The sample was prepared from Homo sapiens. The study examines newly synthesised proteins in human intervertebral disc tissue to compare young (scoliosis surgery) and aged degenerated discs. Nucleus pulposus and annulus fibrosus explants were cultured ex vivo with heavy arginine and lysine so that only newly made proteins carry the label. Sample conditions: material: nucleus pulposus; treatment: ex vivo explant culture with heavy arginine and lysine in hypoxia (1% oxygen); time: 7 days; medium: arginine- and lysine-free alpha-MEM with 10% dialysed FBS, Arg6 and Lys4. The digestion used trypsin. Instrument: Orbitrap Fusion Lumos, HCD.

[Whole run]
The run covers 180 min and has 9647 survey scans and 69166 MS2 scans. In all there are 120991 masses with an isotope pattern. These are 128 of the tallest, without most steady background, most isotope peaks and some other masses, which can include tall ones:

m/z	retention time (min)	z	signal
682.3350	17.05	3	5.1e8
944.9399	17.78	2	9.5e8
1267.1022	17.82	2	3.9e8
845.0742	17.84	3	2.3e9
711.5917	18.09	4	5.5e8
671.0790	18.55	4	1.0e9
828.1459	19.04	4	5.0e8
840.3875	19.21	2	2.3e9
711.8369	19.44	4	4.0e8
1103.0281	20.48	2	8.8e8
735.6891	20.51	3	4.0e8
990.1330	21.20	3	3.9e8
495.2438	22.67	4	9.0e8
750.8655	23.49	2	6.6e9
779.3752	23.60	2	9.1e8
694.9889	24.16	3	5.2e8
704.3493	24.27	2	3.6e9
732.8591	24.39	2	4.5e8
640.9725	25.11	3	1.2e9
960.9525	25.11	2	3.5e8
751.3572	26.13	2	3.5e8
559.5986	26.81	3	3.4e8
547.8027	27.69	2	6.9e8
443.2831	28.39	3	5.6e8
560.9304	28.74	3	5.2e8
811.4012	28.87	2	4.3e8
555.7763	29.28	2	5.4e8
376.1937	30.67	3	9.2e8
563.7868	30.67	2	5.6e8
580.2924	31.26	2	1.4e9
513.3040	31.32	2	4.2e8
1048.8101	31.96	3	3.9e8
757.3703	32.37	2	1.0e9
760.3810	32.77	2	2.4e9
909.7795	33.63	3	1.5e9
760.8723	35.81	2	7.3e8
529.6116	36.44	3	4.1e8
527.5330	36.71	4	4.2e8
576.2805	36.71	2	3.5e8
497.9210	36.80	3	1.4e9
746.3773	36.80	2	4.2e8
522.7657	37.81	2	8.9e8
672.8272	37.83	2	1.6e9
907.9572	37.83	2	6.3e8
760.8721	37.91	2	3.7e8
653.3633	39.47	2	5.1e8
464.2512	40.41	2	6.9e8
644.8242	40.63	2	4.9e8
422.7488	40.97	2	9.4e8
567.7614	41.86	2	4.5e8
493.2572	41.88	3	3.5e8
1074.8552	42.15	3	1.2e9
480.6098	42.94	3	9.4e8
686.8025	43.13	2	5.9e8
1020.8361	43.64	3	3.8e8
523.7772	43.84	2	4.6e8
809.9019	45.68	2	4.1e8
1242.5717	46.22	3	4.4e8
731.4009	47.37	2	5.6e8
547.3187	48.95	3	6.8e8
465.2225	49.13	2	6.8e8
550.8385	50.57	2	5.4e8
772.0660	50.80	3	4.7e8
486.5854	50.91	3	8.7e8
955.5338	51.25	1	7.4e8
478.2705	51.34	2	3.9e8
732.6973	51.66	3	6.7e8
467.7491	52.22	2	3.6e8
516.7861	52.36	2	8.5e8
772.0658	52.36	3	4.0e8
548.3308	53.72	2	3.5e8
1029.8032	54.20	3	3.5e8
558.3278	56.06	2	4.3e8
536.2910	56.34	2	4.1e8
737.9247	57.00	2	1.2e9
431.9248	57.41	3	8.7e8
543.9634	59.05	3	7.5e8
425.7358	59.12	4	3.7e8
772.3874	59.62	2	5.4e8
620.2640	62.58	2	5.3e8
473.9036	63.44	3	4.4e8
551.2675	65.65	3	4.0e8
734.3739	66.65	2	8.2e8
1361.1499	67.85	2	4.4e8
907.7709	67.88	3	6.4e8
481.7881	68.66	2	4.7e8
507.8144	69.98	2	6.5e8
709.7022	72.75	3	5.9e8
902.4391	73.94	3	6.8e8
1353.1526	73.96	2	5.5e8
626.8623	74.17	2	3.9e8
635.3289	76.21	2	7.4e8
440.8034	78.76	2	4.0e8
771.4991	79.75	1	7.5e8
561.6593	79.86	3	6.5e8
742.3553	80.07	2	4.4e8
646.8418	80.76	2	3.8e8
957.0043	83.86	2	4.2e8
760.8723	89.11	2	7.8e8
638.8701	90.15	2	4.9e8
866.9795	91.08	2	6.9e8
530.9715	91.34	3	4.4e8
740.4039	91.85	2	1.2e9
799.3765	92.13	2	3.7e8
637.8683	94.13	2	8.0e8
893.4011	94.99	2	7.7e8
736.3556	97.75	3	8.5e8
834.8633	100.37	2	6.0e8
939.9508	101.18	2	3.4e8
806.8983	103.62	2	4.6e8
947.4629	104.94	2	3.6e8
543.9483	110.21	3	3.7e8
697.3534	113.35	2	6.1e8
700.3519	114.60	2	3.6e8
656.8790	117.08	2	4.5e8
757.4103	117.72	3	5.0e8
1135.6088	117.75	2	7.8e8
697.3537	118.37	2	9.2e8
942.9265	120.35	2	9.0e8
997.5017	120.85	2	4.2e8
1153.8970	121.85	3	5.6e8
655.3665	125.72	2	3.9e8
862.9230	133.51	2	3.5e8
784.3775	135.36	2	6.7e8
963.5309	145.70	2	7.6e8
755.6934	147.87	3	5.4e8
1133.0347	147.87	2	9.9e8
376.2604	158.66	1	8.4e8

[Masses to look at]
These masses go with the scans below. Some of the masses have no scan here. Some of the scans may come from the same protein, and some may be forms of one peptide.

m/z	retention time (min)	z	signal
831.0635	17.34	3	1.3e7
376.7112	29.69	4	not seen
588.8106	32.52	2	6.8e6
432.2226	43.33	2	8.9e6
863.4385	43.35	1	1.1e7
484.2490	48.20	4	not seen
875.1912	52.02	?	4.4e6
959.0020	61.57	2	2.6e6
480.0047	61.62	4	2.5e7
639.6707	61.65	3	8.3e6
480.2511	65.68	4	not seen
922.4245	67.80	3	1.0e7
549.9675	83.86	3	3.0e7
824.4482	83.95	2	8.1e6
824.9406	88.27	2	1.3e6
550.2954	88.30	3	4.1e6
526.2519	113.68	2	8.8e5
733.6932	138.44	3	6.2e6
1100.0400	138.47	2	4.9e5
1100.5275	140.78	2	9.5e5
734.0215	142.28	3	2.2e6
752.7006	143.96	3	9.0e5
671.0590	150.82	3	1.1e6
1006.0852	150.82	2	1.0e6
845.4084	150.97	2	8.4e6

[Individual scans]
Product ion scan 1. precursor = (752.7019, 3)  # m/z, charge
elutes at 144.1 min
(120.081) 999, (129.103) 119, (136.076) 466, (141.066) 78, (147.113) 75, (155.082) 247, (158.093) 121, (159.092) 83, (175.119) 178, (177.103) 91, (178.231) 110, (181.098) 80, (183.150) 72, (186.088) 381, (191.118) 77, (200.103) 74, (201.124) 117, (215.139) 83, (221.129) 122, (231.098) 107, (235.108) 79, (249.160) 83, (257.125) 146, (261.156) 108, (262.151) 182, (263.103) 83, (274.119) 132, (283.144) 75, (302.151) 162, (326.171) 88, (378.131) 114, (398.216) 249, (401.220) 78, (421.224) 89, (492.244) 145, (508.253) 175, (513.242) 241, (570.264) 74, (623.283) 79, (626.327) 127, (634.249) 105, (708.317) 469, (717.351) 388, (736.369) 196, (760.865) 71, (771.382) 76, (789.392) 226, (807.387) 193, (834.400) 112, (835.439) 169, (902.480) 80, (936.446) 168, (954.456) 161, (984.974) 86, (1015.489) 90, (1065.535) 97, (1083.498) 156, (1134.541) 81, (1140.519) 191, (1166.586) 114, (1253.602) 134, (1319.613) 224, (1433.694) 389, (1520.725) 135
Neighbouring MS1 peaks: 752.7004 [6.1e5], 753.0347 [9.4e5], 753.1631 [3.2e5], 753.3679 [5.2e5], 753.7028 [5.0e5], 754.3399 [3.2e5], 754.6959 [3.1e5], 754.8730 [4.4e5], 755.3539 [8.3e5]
Sequence: [+57.0215]-AGAFDDLTELTYLYLDHNK
Match confidence: 70%
Other contenders: nothing close
Source protein: Chondroadherin (CHAD, O15335), if the peptide is right
Ion assignments:
120.081 Imm-F
129.103 y1-H2O
136.076 Imm-Y
147.113 y1
158.093 a2
186.088 b2
257.125 b3
261.156 y2
378.131 internal FDD
398.216 y3
513.242 y4
626.327 y5
634.249 b6
771.382 y6-H2O
789.392 y6
902.480 y7
1065.535 y8
1166.586 y9

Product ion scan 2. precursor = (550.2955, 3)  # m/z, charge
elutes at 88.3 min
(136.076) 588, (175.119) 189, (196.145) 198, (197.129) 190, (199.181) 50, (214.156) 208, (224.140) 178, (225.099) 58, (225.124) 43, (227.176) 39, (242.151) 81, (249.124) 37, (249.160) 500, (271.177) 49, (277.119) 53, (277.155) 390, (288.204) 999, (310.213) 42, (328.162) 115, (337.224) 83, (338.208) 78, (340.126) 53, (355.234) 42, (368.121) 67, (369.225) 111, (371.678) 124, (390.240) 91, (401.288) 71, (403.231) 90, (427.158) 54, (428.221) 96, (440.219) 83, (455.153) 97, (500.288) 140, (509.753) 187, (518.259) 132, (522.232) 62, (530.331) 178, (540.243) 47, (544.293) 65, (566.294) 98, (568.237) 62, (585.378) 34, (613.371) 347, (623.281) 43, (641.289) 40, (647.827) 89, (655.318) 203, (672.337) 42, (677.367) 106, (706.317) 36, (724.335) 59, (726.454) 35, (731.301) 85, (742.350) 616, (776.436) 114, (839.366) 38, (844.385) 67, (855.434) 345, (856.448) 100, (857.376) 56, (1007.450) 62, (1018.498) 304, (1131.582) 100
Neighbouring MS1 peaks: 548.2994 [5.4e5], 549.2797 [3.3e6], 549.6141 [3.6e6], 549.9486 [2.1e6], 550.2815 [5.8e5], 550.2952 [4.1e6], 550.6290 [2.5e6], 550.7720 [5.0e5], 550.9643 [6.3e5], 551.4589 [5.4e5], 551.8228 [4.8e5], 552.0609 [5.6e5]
Sequence: QLIYLYLSHN[+0.9840]DIR
Match confidence: 99%
Other contenders: nothing close
Source protein: Chondroadherin (CHAD, O15335)
Ion assignments:
136.076 Imm-Y
175.119 y1
199.181 internal LI-CO
214.156 a2
224.140 b2-H2O
225.099 internal SH
225.124 b2-NH3
227.176 internal LI
242.151 b2
249.160 internal IY-CO
271.177 y2-NH3
277.155 internal IY
288.204 y2
328.162 y5++
337.224 b3-H2O
338.208 b3-NH3
340.126 internal SHN[+0.9840]
355.234 b3
368.121 internal HN[+0.9840]D
371.678 y6++
390.240 internal LIY
403.231 y3
428.221 y7++
440.219 internal YLY
455.153 internal SHN[+0.9840]D
500.288 b4-H2O
509.753 y8++
518.259 y4
544.293 precursor-H2O+++
566.294 y9++
613.371 b5-H2O
647.827 y10++
655.318 y5
672.337 b11-H2O++
724.335 y6-H2O
742.350 y6
776.436 b6-H2O
855.434 y7
1018.498 y8
1131.582 y9

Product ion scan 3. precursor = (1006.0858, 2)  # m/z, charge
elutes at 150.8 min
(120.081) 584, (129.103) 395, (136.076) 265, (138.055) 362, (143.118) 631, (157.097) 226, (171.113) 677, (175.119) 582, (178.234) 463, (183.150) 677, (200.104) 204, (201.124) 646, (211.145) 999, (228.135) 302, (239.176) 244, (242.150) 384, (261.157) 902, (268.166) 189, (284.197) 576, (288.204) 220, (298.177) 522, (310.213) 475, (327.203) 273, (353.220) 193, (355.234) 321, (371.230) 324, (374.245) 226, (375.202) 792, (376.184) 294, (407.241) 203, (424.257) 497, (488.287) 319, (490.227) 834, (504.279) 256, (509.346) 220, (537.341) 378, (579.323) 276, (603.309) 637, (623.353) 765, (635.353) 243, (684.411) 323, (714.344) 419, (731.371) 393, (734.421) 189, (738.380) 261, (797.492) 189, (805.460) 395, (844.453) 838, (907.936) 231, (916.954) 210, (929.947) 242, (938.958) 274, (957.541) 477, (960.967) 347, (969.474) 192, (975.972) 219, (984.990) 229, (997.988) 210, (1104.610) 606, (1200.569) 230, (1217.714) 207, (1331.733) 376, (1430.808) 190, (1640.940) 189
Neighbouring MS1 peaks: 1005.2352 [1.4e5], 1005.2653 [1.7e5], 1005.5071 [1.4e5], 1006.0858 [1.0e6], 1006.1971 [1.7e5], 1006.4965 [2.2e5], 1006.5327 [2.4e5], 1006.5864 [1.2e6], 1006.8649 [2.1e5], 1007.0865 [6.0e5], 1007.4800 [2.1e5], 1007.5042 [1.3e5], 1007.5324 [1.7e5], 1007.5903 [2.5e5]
Sequence: GLLSPLVNLFILQLNN[+0.9840]NK
Match confidence: 80%
Other contenders: GLLSPLVNLFILQLN[+0.9840]NNK (prob. 15%)
Source protein: Chondroadherin (CHAD, O15335)
Ion assignments, assuming the first:
120.081 Imm-F
129.103 y1-H2O
143.118 a2
171.113 b2
261.157 y2
284.197 b3
298.177 internal LSP
310.213 internal PLV
327.203 internal LVN
353.220 b4-H2O
355.234 internal ILQ
371.230 b4
374.245 internal LFI
375.202 internal NLF
376.184 y3
424.257 internal PLVN
488.287 internal NLFI
490.227 y4
537.341 internal PLVNL
603.309 y5
684.411 internal PLVNLF
714.344 y6-NH3
731.371 y6
844.453 y7
957.541 y8
1104.610 y9
1331.733 y11
1430.808 y12
1640.940 y14

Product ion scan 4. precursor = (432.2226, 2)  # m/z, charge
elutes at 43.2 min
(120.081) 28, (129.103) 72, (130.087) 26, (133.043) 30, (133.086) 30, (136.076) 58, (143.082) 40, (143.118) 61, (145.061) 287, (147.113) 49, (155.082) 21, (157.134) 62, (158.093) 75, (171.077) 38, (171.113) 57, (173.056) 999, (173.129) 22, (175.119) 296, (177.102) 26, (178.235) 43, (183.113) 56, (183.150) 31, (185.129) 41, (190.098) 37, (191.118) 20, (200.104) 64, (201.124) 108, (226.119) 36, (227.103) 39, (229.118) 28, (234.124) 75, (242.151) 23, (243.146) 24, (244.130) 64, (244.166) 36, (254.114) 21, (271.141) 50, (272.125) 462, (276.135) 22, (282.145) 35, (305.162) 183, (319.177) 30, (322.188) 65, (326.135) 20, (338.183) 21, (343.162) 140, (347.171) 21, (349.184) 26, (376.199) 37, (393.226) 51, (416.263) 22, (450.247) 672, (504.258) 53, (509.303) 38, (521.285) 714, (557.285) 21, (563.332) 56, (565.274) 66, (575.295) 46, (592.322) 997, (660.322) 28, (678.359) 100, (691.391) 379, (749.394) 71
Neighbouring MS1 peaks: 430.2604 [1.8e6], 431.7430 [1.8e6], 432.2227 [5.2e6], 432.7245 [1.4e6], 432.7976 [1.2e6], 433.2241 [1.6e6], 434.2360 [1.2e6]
Sequence: [+43.0058]-EVAAGAFR
Match confidence: 90%
Other contenders: nothing close
Source protein: Chondroadherin (CHAD, O15335)
Ion assignments:
120.081 Imm-F
143.082 internal AA
143.118 internal VA-CO
145.061 a1
158.093 y1-NH3
171.113 internal VA
173.056 b1
175.119 y1
200.104 internal AAG
242.151 internal VAA
244.130 a2
254.114 b2-H2O
271.141 internal AAGA
272.125 b2
276.135 internal GAF
305.162 y2-NH3
322.188 y2
343.162 b3
347.171 internal AGAF
376.199 y3-NH3
393.226 y3
450.247 y4
504.258 y5-NH3
521.285 y5
575.295 y6-NH3
592.322 y6
691.391 y7

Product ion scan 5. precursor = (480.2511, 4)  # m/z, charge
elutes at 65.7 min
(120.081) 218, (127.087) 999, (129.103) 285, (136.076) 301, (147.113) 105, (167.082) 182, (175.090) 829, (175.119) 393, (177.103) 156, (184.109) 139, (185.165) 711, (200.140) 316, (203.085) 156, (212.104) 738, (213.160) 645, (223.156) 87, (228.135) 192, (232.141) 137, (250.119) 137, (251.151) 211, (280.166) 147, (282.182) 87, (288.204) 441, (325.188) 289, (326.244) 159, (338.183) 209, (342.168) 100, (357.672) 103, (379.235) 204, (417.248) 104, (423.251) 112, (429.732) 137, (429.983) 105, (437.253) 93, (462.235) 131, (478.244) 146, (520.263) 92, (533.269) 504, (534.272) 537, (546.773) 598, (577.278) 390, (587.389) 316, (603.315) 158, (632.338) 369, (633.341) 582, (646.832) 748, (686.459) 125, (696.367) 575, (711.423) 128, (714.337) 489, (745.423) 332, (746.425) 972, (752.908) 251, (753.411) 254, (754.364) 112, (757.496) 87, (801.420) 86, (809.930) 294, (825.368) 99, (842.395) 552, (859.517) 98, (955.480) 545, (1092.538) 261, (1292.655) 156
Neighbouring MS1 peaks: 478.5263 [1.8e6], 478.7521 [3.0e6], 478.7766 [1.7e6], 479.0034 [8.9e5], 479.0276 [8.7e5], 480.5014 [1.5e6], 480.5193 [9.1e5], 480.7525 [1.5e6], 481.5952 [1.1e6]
Sequence: AMPNLVSLHLQHC[+57.0215]Q[+0.9840]IR
Match confidence: 99%
Other contenders: nothing close
Source protein: Chondroadherin (CHAD, O15335)
Ion assignments:
175.090 a2
175.119 y1
203.085 b2
288.204 y2
325.188 internal PNL
338.183 internal SLH
357.672 y5++
417.248 y3
429.732 y14++++
429.983 y14++++ M+1
437.253 internal VSLH
478.244 y7++
546.773 y8++
577.278 y4
603.315 y9++
646.832 y10++
696.367 y11++
714.337 y5
752.908 y12++
753.411 y12++ M+1
801.420 y13-NH3++
809.930 y13++
825.368 y6-NH3
842.395 y6
955.480 y7
1092.538 y8
1292.655 y10

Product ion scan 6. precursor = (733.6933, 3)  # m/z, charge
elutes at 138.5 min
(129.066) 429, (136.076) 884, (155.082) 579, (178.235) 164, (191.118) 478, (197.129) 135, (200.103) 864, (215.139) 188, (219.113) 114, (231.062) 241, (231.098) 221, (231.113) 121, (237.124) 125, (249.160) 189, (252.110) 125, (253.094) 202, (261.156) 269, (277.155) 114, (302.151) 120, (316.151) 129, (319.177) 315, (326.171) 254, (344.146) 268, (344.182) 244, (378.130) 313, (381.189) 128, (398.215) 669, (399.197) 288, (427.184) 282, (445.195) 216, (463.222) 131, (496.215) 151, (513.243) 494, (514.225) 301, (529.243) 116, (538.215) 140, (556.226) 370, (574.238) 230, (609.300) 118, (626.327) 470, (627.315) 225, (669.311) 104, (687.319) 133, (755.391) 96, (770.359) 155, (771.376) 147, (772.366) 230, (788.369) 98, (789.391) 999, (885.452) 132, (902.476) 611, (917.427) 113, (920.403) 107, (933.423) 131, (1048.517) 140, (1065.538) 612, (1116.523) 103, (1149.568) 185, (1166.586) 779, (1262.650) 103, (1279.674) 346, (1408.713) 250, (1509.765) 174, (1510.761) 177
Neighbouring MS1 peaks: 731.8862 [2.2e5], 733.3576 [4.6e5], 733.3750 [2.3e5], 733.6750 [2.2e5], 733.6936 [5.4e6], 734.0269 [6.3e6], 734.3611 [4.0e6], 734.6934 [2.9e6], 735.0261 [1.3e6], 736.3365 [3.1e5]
Sequence: AGAFDDLTELTYLYLDHNK
Match confidence: 99%
Other contenders: nothing close
Source protein: Chondroadherin (CHAD, O15335)
Ion assignments:
129.066 b2
136.076 Imm-Y
191.118 internal AF-CO
197.129 internal LT-H2O
200.103 b3
215.139 internal LT
219.113 internal AF
231.062 internal DD
231.098 internal TE
249.160 internal YL-CO
252.110 internal HN
253.094 internal DH
261.156 y2
277.155 internal YL
326.171 internal LTE-H2O
344.146 internal DDL
344.182 internal LTE
378.130 internal FDD
381.189 y3-NH3
398.215 y3
445.195 internal DDLT
496.215 y4-NH3
513.243 y4
529.243 internal YLDH
609.300 y5-NH3
626.327 y5
755.391 y12++
771.376 y6-H2O
772.366 y6-NH3
789.391 y6
885.452 y7-NH3
902.476 y7
920.403 b9
1048.517 y8-NH3
1065.538 y8
1116.523 b11-H2O
1149.568 y9-NH3
1166.586 y9
1262.650 y10-NH3
1279.674 y10
1408.713 y11
1509.765 y12
1510.761 y12 M+1

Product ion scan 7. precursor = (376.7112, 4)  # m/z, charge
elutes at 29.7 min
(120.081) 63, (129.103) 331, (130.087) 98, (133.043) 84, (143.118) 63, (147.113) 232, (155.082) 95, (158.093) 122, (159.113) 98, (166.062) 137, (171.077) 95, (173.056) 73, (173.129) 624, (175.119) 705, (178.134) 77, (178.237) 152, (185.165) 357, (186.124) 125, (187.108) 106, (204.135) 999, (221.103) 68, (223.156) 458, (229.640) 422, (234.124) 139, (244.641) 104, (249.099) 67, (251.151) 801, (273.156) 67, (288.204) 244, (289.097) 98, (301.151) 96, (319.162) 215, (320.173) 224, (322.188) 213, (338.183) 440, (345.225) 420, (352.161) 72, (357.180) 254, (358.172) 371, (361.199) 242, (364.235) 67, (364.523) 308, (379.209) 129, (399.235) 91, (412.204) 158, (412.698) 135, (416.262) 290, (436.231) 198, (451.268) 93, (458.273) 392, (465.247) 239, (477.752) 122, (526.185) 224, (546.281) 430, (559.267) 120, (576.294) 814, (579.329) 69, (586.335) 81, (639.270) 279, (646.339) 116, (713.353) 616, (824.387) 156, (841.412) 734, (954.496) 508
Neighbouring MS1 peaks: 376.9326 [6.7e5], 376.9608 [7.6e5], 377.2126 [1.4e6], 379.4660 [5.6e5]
Sequence: LVSLHLQHC[+57.0215]QIR
Match confidence: 99%
Other contenders: nothing close
Source protein: Chondroadherin (CHAD, O15335)
Ion assignments:
133.043 Imm-C(cam)
158.093 y1-NH3
175.119 y1
185.165 a2
288.204 y2
320.173 internal SLH-H2O
338.183 internal SLH
357.180 y5++
364.235 internal LHL
364.523 y8+++
379.209 internal HLQ
399.235 y3-NH3
412.698 y6-NH3++
416.262 y3
451.268 internal SLHL
477.752 y7++
546.281 y8++
559.267 y4-NH3
576.294 y4
646.339 y10++
713.353 y5
824.387 y6-NH3
841.412 y6
954.496 y7

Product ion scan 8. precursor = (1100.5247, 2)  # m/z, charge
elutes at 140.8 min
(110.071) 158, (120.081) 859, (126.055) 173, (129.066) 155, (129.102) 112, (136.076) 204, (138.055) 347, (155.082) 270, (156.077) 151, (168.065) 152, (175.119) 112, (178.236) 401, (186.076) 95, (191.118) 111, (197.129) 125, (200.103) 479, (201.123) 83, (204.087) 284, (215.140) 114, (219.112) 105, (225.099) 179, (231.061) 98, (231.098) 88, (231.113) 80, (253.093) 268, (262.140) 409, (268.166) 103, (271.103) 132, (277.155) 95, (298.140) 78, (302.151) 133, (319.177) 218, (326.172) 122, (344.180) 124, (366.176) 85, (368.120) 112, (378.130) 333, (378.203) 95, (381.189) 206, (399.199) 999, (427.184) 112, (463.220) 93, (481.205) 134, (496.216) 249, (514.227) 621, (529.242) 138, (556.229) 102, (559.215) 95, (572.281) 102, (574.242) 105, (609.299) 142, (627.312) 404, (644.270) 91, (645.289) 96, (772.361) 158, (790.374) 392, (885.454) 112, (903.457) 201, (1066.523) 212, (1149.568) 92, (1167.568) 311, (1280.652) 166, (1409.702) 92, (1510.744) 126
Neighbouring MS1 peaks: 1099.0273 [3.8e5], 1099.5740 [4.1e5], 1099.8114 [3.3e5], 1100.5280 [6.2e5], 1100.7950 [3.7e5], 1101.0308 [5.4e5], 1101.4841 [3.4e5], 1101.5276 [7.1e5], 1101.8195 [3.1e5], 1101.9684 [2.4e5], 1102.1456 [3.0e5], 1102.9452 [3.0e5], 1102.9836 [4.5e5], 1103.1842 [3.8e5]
Relative to scan 6, this peptide measures about 0.98 Da heavier. Shared peaks include scan 6's b2 and b3. Moved by the same mass: that scan's y2 to 262.140, y3 to 399.199, y4 to 514.227, y5 to 627.312, y6 to 790.374.
Sequence: AGAFDDLTELTYLYLDHN[+0.9840]K
Match confidence: 95%
Other contenders: nothing close
Source protein: Chondroadherin (CHAD, O15335)
Ion assignments:
110.071 Imm-H
120.081 Imm-F
129.066 b2
129.102 y1-H2O
136.076 Imm-Y
191.118 internal AF-CO
197.129 internal LT-H2O
200.103 b3
215.140 internal LT
219.112 internal AF
225.099 internal DH-CO
231.061 internal DD
231.098 internal TE
253.093 internal DH
262.140 y2
277.155 internal YL
326.172 internal LTE-H2O
344.180 internal LTE
366.176 internal LDH
368.120 internal DHN[+0.9840]
378.130 internal FDD
378.203 internal LTY
381.189 y3-H2O
399.199 y3
481.205 internal LDHN[+0.9840]
496.216 y4-H2O
514.227 y4
529.242 internal YLDH
559.215 b6-H2O
609.299 y5-H2O
627.312 y5
772.361 y6-H2O
790.374 y6
885.454 y7-H2O
903.457 y7
1066.523 y8
1149.568 y9-H2O
1167.568 y9
1280.652 y10
1409.702 y11
1510.744 y12

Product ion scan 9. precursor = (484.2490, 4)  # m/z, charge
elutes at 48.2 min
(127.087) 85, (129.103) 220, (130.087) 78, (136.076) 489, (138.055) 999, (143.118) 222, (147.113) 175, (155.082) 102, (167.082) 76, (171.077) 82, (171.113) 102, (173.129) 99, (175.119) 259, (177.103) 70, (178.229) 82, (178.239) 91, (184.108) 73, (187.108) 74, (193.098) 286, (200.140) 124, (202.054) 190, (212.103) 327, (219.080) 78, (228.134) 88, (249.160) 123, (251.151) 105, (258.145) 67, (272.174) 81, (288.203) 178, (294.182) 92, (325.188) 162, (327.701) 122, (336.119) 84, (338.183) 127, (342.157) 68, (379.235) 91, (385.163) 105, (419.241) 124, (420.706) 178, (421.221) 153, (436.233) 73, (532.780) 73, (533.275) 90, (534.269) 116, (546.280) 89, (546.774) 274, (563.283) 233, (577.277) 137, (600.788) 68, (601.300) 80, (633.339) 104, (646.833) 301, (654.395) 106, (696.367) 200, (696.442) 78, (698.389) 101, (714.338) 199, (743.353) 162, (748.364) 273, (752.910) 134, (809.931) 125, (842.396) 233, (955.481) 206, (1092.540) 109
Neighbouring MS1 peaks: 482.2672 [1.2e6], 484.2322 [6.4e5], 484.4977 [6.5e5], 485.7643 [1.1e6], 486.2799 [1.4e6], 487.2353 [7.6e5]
Relative to scan 5, this peptide measures about 15.99 Da heavier. Recurring here: that scan's y6, y7, y8, y8++, y10++, y11++, y12++ and y13++. Shifted by that mass: that scan's b2 to 219.080.
Sequence: AM[+15.9949]PNLVSLHLQHC[+57.0215]Q[+0.9840]IR
Match confidence: 98%
Other contenders: nothing close
Source protein: Chondroadherin (CHAD, O15335)
Ion assignments:
155.082 b2-CH4SO
175.119 y1
219.080 b2
288.203 y2
325.188 internal PNL
338.183 internal SLH
546.774 y8++
577.277 y4
646.833 y10++
696.367 y11++
714.338 y5
752.910 y12++
809.931 y13++
842.396 y6
955.481 y7
1092.540 y8

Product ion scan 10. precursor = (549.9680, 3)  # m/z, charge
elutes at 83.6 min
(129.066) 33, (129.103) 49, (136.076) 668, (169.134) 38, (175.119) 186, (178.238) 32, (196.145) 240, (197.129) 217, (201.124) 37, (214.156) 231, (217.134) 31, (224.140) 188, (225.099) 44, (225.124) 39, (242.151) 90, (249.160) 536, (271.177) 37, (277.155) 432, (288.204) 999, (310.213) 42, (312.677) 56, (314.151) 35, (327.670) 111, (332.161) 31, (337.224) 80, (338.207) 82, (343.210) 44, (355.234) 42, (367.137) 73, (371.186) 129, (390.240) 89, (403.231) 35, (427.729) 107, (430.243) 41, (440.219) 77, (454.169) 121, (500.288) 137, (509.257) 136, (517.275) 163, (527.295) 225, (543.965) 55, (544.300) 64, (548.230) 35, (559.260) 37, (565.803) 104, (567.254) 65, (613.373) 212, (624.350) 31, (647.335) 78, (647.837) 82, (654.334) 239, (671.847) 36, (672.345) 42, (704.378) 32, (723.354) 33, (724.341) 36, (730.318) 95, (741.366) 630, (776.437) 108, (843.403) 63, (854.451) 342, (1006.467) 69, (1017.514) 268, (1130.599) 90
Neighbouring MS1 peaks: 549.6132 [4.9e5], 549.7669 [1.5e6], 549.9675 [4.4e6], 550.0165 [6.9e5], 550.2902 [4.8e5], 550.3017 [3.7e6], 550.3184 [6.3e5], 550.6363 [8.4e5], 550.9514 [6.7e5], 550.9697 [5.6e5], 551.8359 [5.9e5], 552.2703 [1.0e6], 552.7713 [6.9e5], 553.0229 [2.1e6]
Compared with scan 2, the neutral mass is about 0.98 Da lighter. The peaks in common include scan 2's b2, b3, y1, y2 and y3. Shifted by that mass, divided by the ion's charge: that scan's y4 to 517.275, y5 to 654.334, y5++ to 327.670, y6 to 741.366, y6++ to 371.186.
Sequence: QLIYLYLSHNDIR
Match confidence: 99%
Other contenders: nothing close
Source protein: Chondroadherin (CHAD, O15335)
Ion assignments:
136.076 Imm-Y
175.119 y1
201.124 internal LS
214.156 a2
224.140 b2-H2O
225.099 internal SH
225.124 b2-NH3
242.151 b2
249.160 internal IY-CO
271.177 y2-NH3
277.155 internal IY
288.204 y2
327.670 y5++
337.224 b3-H2O
338.207 b3-NH3
355.234 b3
367.137 internal HND
371.186 y6++
390.240 internal LIY
403.231 y3
427.729 y7++
440.219 internal YLY
454.169 internal SHND
500.288 b4-H2O
509.257 y8++
517.275 y4
543.965 precursor-H2O+++
544.300 precursor-H2O+++ M+1
565.803 y9++
613.373 b5-H2O
647.335 y10++
647.837 y10++ M+1
654.334 y5
671.847 b11-H2O++
672.345 b11-H2O++ M+1
723.354 y6-H2O
724.341 y6-NH3
741.366 y6
776.437 b6-H2O
854.451 y7
1017.514 y8
1130.599 y9

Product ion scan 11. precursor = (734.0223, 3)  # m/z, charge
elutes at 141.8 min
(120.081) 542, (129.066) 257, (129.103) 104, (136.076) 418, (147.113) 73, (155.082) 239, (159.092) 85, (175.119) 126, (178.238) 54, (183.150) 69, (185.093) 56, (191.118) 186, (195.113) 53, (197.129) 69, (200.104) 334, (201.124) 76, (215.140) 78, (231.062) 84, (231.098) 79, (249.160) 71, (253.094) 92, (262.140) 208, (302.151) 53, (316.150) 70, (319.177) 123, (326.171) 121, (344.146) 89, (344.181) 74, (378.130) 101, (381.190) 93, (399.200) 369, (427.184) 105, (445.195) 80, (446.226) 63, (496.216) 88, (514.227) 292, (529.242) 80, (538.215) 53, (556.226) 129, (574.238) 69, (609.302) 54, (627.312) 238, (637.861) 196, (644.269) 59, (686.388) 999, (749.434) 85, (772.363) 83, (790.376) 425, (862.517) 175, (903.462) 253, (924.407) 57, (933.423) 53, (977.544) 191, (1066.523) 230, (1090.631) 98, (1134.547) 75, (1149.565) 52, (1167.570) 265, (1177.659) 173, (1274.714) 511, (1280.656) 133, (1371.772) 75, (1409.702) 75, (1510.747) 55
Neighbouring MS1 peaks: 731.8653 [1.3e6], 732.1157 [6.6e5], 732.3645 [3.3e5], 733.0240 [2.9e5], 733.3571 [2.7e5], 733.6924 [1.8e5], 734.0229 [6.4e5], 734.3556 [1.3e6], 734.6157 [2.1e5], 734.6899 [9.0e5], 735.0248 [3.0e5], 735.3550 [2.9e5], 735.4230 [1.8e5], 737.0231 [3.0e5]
The same neutral mass as scan 8, in a different charge state. Shared peaks include that scan's y5, y6, y7, y8, y9, y10, y11 and y12.
Sequence: AGAFDDLTELTYLYLDHN[+0.9840]K
Match confidence: 99%
Other contenders: nothing close
Source protein: Chondroadherin (CHAD, O15335)
Ion assignments:
120.081 Imm-F
129.066 b2
129.103 y1-H2O
136.076 Imm-Y
147.113 y1
197.129 internal LT-H2O
200.104 b3
215.140 internal LT
231.062 internal DD
231.098 internal TE
253.094 internal DH
262.140 y2
326.171 internal LTE-H2O
344.146 internal DDL
344.181 internal LTE
378.130 internal FDD
381.190 y3-H2O
399.200 y3
445.195 internal DDLT
496.216 y4-H2O
514.227 y4
529.242 internal YLDH
609.302 y5-H2O
627.312 y5
772.363 y6-H2O
790.376 y6
903.462 y7
1066.523 y8
1149.565 y9-H2O
1167.570 y9
1280.656 y10
1409.702 y11
1510.747 y12

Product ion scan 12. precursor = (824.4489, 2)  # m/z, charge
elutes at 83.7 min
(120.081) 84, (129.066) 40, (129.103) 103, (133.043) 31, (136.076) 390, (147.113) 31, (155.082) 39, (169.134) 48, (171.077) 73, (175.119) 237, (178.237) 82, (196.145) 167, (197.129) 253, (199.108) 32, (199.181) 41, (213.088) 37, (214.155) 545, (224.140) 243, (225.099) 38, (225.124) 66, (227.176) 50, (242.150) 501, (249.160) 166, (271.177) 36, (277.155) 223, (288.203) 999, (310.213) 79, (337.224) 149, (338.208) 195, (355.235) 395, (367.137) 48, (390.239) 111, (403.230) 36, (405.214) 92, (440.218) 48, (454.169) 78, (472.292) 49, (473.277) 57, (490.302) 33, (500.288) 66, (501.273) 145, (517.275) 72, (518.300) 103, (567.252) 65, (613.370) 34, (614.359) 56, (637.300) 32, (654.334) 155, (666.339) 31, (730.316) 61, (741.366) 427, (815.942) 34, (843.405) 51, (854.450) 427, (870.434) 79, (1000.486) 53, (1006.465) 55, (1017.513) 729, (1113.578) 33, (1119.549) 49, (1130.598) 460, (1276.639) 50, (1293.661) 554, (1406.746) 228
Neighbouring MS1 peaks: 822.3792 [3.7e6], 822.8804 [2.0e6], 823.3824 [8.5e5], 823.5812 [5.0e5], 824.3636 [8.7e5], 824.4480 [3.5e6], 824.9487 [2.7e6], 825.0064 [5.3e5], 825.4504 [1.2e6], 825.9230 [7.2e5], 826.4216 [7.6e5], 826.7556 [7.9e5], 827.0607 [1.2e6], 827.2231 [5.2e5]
The same neutral mass as scan 10, at another charge and at about the same time. Recurring here: scan 10's y2, y3, y4, y5, y6, y7, y8 and y9.
Sequence: QLIYLYLSHNDIR
Match confidence: 99%
Other contenders: nothing close
Source protein: Chondroadherin (CHAD, O15335)
Ion assignments:
136.076 Imm-Y
175.119 y1
199.181 internal LI-CO
214.155 a2
224.140 b2-H2O
225.099 internal SH
225.124 b2-NH3
227.176 internal LI
242.150 b2
249.160 internal IY-CO
271.177 y2-NH3
277.155 internal IY
288.203 y2
337.224 b3-H2O
338.208 b3-NH3
355.235 b3
367.137 internal HND
390.239 internal LIY
403.230 y3
440.218 internal YLY
454.169 internal SHND
490.302 a4
500.288 b4-H2O
501.273 b4-NH3
517.275 y4
518.300 b4
613.370 b5-H2O
614.359 b5-NH3
654.334 y5
741.366 y6
815.942 precursor-NH3++
854.450 y7
1000.486 y8-NH3
1017.513 y8
1113.578 y9-NH3
1130.598 y9
1276.639 y10-NH3
1293.661 y10
1406.746 y11

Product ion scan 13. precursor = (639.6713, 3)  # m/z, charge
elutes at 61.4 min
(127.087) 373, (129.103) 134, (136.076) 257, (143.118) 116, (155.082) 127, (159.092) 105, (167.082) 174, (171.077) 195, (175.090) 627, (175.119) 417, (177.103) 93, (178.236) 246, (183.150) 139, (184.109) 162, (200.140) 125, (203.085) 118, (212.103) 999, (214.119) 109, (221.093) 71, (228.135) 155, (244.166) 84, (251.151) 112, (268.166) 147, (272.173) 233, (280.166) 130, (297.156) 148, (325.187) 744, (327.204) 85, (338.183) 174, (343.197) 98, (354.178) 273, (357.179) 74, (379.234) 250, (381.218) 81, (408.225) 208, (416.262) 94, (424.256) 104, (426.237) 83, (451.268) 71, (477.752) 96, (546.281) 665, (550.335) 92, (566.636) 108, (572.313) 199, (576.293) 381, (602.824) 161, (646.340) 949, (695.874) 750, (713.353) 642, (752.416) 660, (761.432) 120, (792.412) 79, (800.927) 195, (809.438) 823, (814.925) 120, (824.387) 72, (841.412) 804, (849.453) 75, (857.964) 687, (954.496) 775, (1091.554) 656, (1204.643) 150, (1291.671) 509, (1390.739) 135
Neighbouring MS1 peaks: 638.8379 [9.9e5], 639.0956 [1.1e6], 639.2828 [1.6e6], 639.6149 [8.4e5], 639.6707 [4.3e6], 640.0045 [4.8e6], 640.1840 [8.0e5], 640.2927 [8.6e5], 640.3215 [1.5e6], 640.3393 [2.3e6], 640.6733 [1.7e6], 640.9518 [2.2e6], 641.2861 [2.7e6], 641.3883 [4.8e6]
Against scan 5, the neutral mass is about 0.98 Da lighter. Recurring here: scan 5's b2 and y1. Moved by the same mass, divided by the ion's charge: scan 5's y3 to 416.262, y4 to 576.293, y5++ to 357.179, y6 to 841.412, y7 to 954.496.
Sequence: AMPNLVSLHLQHC[+57.0215]QIR
Match confidence: 99%
Other contenders: nothing close
Source protein: Chondroadherin (CHAD, O15335)
Ion assignments:
175.090 a2
175.119 y1
184.109 internal PN-CO
200.140 internal NL-CO
203.085 b2
212.103 internal PN
228.135 internal NL
251.151 internal LH
325.187 internal PNL
327.204 internal NLV
338.183 internal SLH
357.179 y5++
416.262 y3
424.256 internal PNLV
451.268 internal SLHL
477.752 y7++
546.281 y8++
572.313 y14+++
576.293 y4
646.340 y10++
695.874 y11++
752.416 y12++
800.927 y13-NH3++
809.438 y13++
824.387 y6-NH3
841.412 y6
849.453 y14-NH3++
857.964 y14++
954.496 y7
1091.554 y8
1204.643 b11
1291.671 y10
1390.739 y11

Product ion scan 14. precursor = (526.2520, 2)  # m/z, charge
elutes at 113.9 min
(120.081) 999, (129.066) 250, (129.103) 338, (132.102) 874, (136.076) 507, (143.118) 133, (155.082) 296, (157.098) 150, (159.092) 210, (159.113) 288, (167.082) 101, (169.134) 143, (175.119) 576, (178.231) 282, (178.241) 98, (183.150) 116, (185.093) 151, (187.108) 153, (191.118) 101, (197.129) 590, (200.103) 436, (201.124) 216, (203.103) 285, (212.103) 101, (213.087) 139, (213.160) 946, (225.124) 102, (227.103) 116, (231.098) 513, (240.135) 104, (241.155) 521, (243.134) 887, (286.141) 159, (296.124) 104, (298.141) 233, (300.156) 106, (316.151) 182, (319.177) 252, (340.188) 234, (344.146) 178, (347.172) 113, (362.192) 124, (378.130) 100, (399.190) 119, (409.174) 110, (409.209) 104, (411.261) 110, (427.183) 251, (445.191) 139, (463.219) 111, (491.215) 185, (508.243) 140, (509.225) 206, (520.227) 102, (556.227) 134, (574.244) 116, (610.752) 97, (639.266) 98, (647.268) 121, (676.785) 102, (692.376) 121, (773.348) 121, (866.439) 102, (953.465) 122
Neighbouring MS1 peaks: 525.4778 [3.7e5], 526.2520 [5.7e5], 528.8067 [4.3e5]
Relative to scan 6, the neutral mass is about 1147.57 Da lighter. Shared peaks include scan 6's b2 and b3. Moved by the same mass: scan 6's y10 to 132.102 (y1 here), y12 to 362.192 (y3 here).
Sequence: AGAFDDLTEL
Match confidence: 98%
Other contenders: nothing close
Source protein: Chondroadherin (CHAD, O15335)
Ion assignments:
120.081 Imm-F
129.066 b2
132.102 y1
200.103 b3
243.134 y2-H2O
319.177 a4
344.146 internal DDL
347.172 b4
362.192 y3
378.130 internal FDD
445.191 internal DDLT
491.215 internal FDDL
773.348 b8-H2O

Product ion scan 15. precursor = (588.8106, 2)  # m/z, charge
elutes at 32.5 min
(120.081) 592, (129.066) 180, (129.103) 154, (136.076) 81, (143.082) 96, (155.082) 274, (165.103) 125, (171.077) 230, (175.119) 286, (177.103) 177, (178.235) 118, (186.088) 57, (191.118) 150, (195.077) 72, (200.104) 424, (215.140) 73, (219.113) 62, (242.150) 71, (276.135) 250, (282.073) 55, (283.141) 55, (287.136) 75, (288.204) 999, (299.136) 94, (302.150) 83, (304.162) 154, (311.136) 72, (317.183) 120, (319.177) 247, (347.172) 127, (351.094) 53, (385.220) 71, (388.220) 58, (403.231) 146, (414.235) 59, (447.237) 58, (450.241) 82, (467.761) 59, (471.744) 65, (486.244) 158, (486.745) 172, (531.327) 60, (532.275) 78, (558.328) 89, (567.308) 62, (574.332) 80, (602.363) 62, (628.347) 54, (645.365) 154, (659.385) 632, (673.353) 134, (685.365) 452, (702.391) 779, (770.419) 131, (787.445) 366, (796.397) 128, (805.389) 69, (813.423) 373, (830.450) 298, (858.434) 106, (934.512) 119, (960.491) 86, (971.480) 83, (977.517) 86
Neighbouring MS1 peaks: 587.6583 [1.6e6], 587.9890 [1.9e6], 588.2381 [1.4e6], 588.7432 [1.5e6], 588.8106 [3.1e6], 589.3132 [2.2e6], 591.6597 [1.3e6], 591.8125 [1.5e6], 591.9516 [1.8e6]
Sequence: AGAFQGAK[+43.0058]DLR
Match confidence: 90%
Other contenders: nothing close
Source protein: Chondroadherin (CHAD, O15335)
Ion assignments:
120.081 Imm-F
129.066 b2
175.119 y1
186.088 internal QG
191.118 internal AF-CO
200.104 b3
219.113 internal AF
276.135 internal FQ
287.136 internal K[+43.0058]D
288.204 y2
319.177 a4
347.172 b4
385.220 y3-H2O
403.231 y3
574.332 y4
628.347 y5-NH3
645.365 y5
685.365 y6-NH3
702.391 y6
813.423 y7-NH3
830.450 y7
960.491 y8-NH3
977.517 y8

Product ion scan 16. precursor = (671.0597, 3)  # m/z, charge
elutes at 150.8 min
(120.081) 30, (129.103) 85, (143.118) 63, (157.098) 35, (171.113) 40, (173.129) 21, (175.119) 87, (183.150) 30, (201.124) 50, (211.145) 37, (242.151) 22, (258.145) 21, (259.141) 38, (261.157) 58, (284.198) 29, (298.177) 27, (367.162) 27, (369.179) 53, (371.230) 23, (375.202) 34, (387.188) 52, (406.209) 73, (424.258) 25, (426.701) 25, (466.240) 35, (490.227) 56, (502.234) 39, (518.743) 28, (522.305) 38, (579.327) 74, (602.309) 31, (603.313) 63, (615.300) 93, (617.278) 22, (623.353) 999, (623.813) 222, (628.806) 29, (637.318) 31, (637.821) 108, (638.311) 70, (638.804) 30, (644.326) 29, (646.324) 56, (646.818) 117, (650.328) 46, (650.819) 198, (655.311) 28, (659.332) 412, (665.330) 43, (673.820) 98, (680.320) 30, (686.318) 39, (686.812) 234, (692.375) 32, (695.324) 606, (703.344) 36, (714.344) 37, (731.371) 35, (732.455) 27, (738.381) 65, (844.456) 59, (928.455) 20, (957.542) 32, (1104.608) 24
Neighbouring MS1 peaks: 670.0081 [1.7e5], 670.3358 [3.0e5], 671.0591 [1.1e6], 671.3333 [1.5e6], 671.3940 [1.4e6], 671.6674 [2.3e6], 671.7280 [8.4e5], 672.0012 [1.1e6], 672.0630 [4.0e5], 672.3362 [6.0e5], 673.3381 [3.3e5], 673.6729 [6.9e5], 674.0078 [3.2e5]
Sequence: GLLSPLVNLFILQLN[+0.9840]NNK
Match confidence: 80%
Other contenders: GLLSPLVNLFILQLNN[+0.9840]NK (prob. 5%)
Source protein: Chondroadherin (CHAD, O15335)
Ion assignments, assuming the first:
120.081 Imm-F
129.103 y1-H2O
143.118 a2
171.113 b2
261.157 y2
284.198 b3
371.230 b4
375.202 y3
490.227 y4
603.313 y5
714.344 y6-NH3
731.371 y6
844.456 y7
957.542 y8
1104.608 y9

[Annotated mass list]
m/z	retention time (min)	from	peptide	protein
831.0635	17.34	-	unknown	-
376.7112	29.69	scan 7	LVSLHLQHC[+57.0215]QIR	CHAD
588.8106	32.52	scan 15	AGAFQGAK[+43.0058]DLR	CHAD
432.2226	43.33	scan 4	[+43.0058]-EVAAGAFR	CHAD
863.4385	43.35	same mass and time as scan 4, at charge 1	[+43.0058]-EVAAGAFR	CHAD
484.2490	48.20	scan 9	AM[+15.9949]PNLVSLHLQHC[+57.0215]Q[+0.9840]IR	CHAD
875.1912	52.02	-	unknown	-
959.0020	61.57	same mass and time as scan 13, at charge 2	AMPNLVSLHLQHC[+57.0215]QIR	CHAD
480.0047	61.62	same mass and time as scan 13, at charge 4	AMPNLVSLHLQHC[+57.0215]QIR	CHAD
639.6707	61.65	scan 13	AMPNLVSLHLQHC[+57.0215]QIR	CHAD
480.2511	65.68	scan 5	AMPNLVSLHLQHC[+57.0215]Q[+0.9840]IR	CHAD
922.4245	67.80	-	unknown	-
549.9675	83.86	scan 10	QLIYLYLSHNDIR	CHAD
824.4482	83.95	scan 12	QLIYLYLSHNDIR	CHAD
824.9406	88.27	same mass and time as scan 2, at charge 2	QLIYLYLSHN[+0.9840]DIR	CHAD
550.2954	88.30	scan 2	QLIYLYLSHN[+0.9840]DIR	CHAD
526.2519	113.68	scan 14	AGAFDDLTEL	CHAD
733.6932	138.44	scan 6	AGAFDDLTELTYLYLDHNK	CHAD
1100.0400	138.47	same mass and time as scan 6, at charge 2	AGAFDDLTELTYLYLDHNK	CHAD
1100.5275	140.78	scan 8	AGAFDDLTELTYLYLDHN[+0.9840]K	CHAD
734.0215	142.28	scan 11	AGAFDDLTELTYLYLDHN[+0.9840]K	CHAD
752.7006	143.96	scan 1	[+57.0215]-AGAFDDLTELTYLYLDHNK (uncertain)	CHAD, if the peptide is right
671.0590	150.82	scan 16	GLLSPLVNLFILQLN[+0.9840]NNK (site uncertain)	CHAD
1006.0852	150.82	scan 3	GLLSPLVNLFILQLNN[+0.9840]NK (site uncertain)	CHAD
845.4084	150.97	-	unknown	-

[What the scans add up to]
- Scans 2, 3, 4, 5, 6, 7, 8, 9, 10, 11, 12, 13, 14, 15 and 16: 8 peptides of Chondroadherin (CHAD, O15335). These scans cover residues 73-96, 100-112, 116-134, 141-158 and 164-174 of its 359 residues. Scan 1 may belong here too.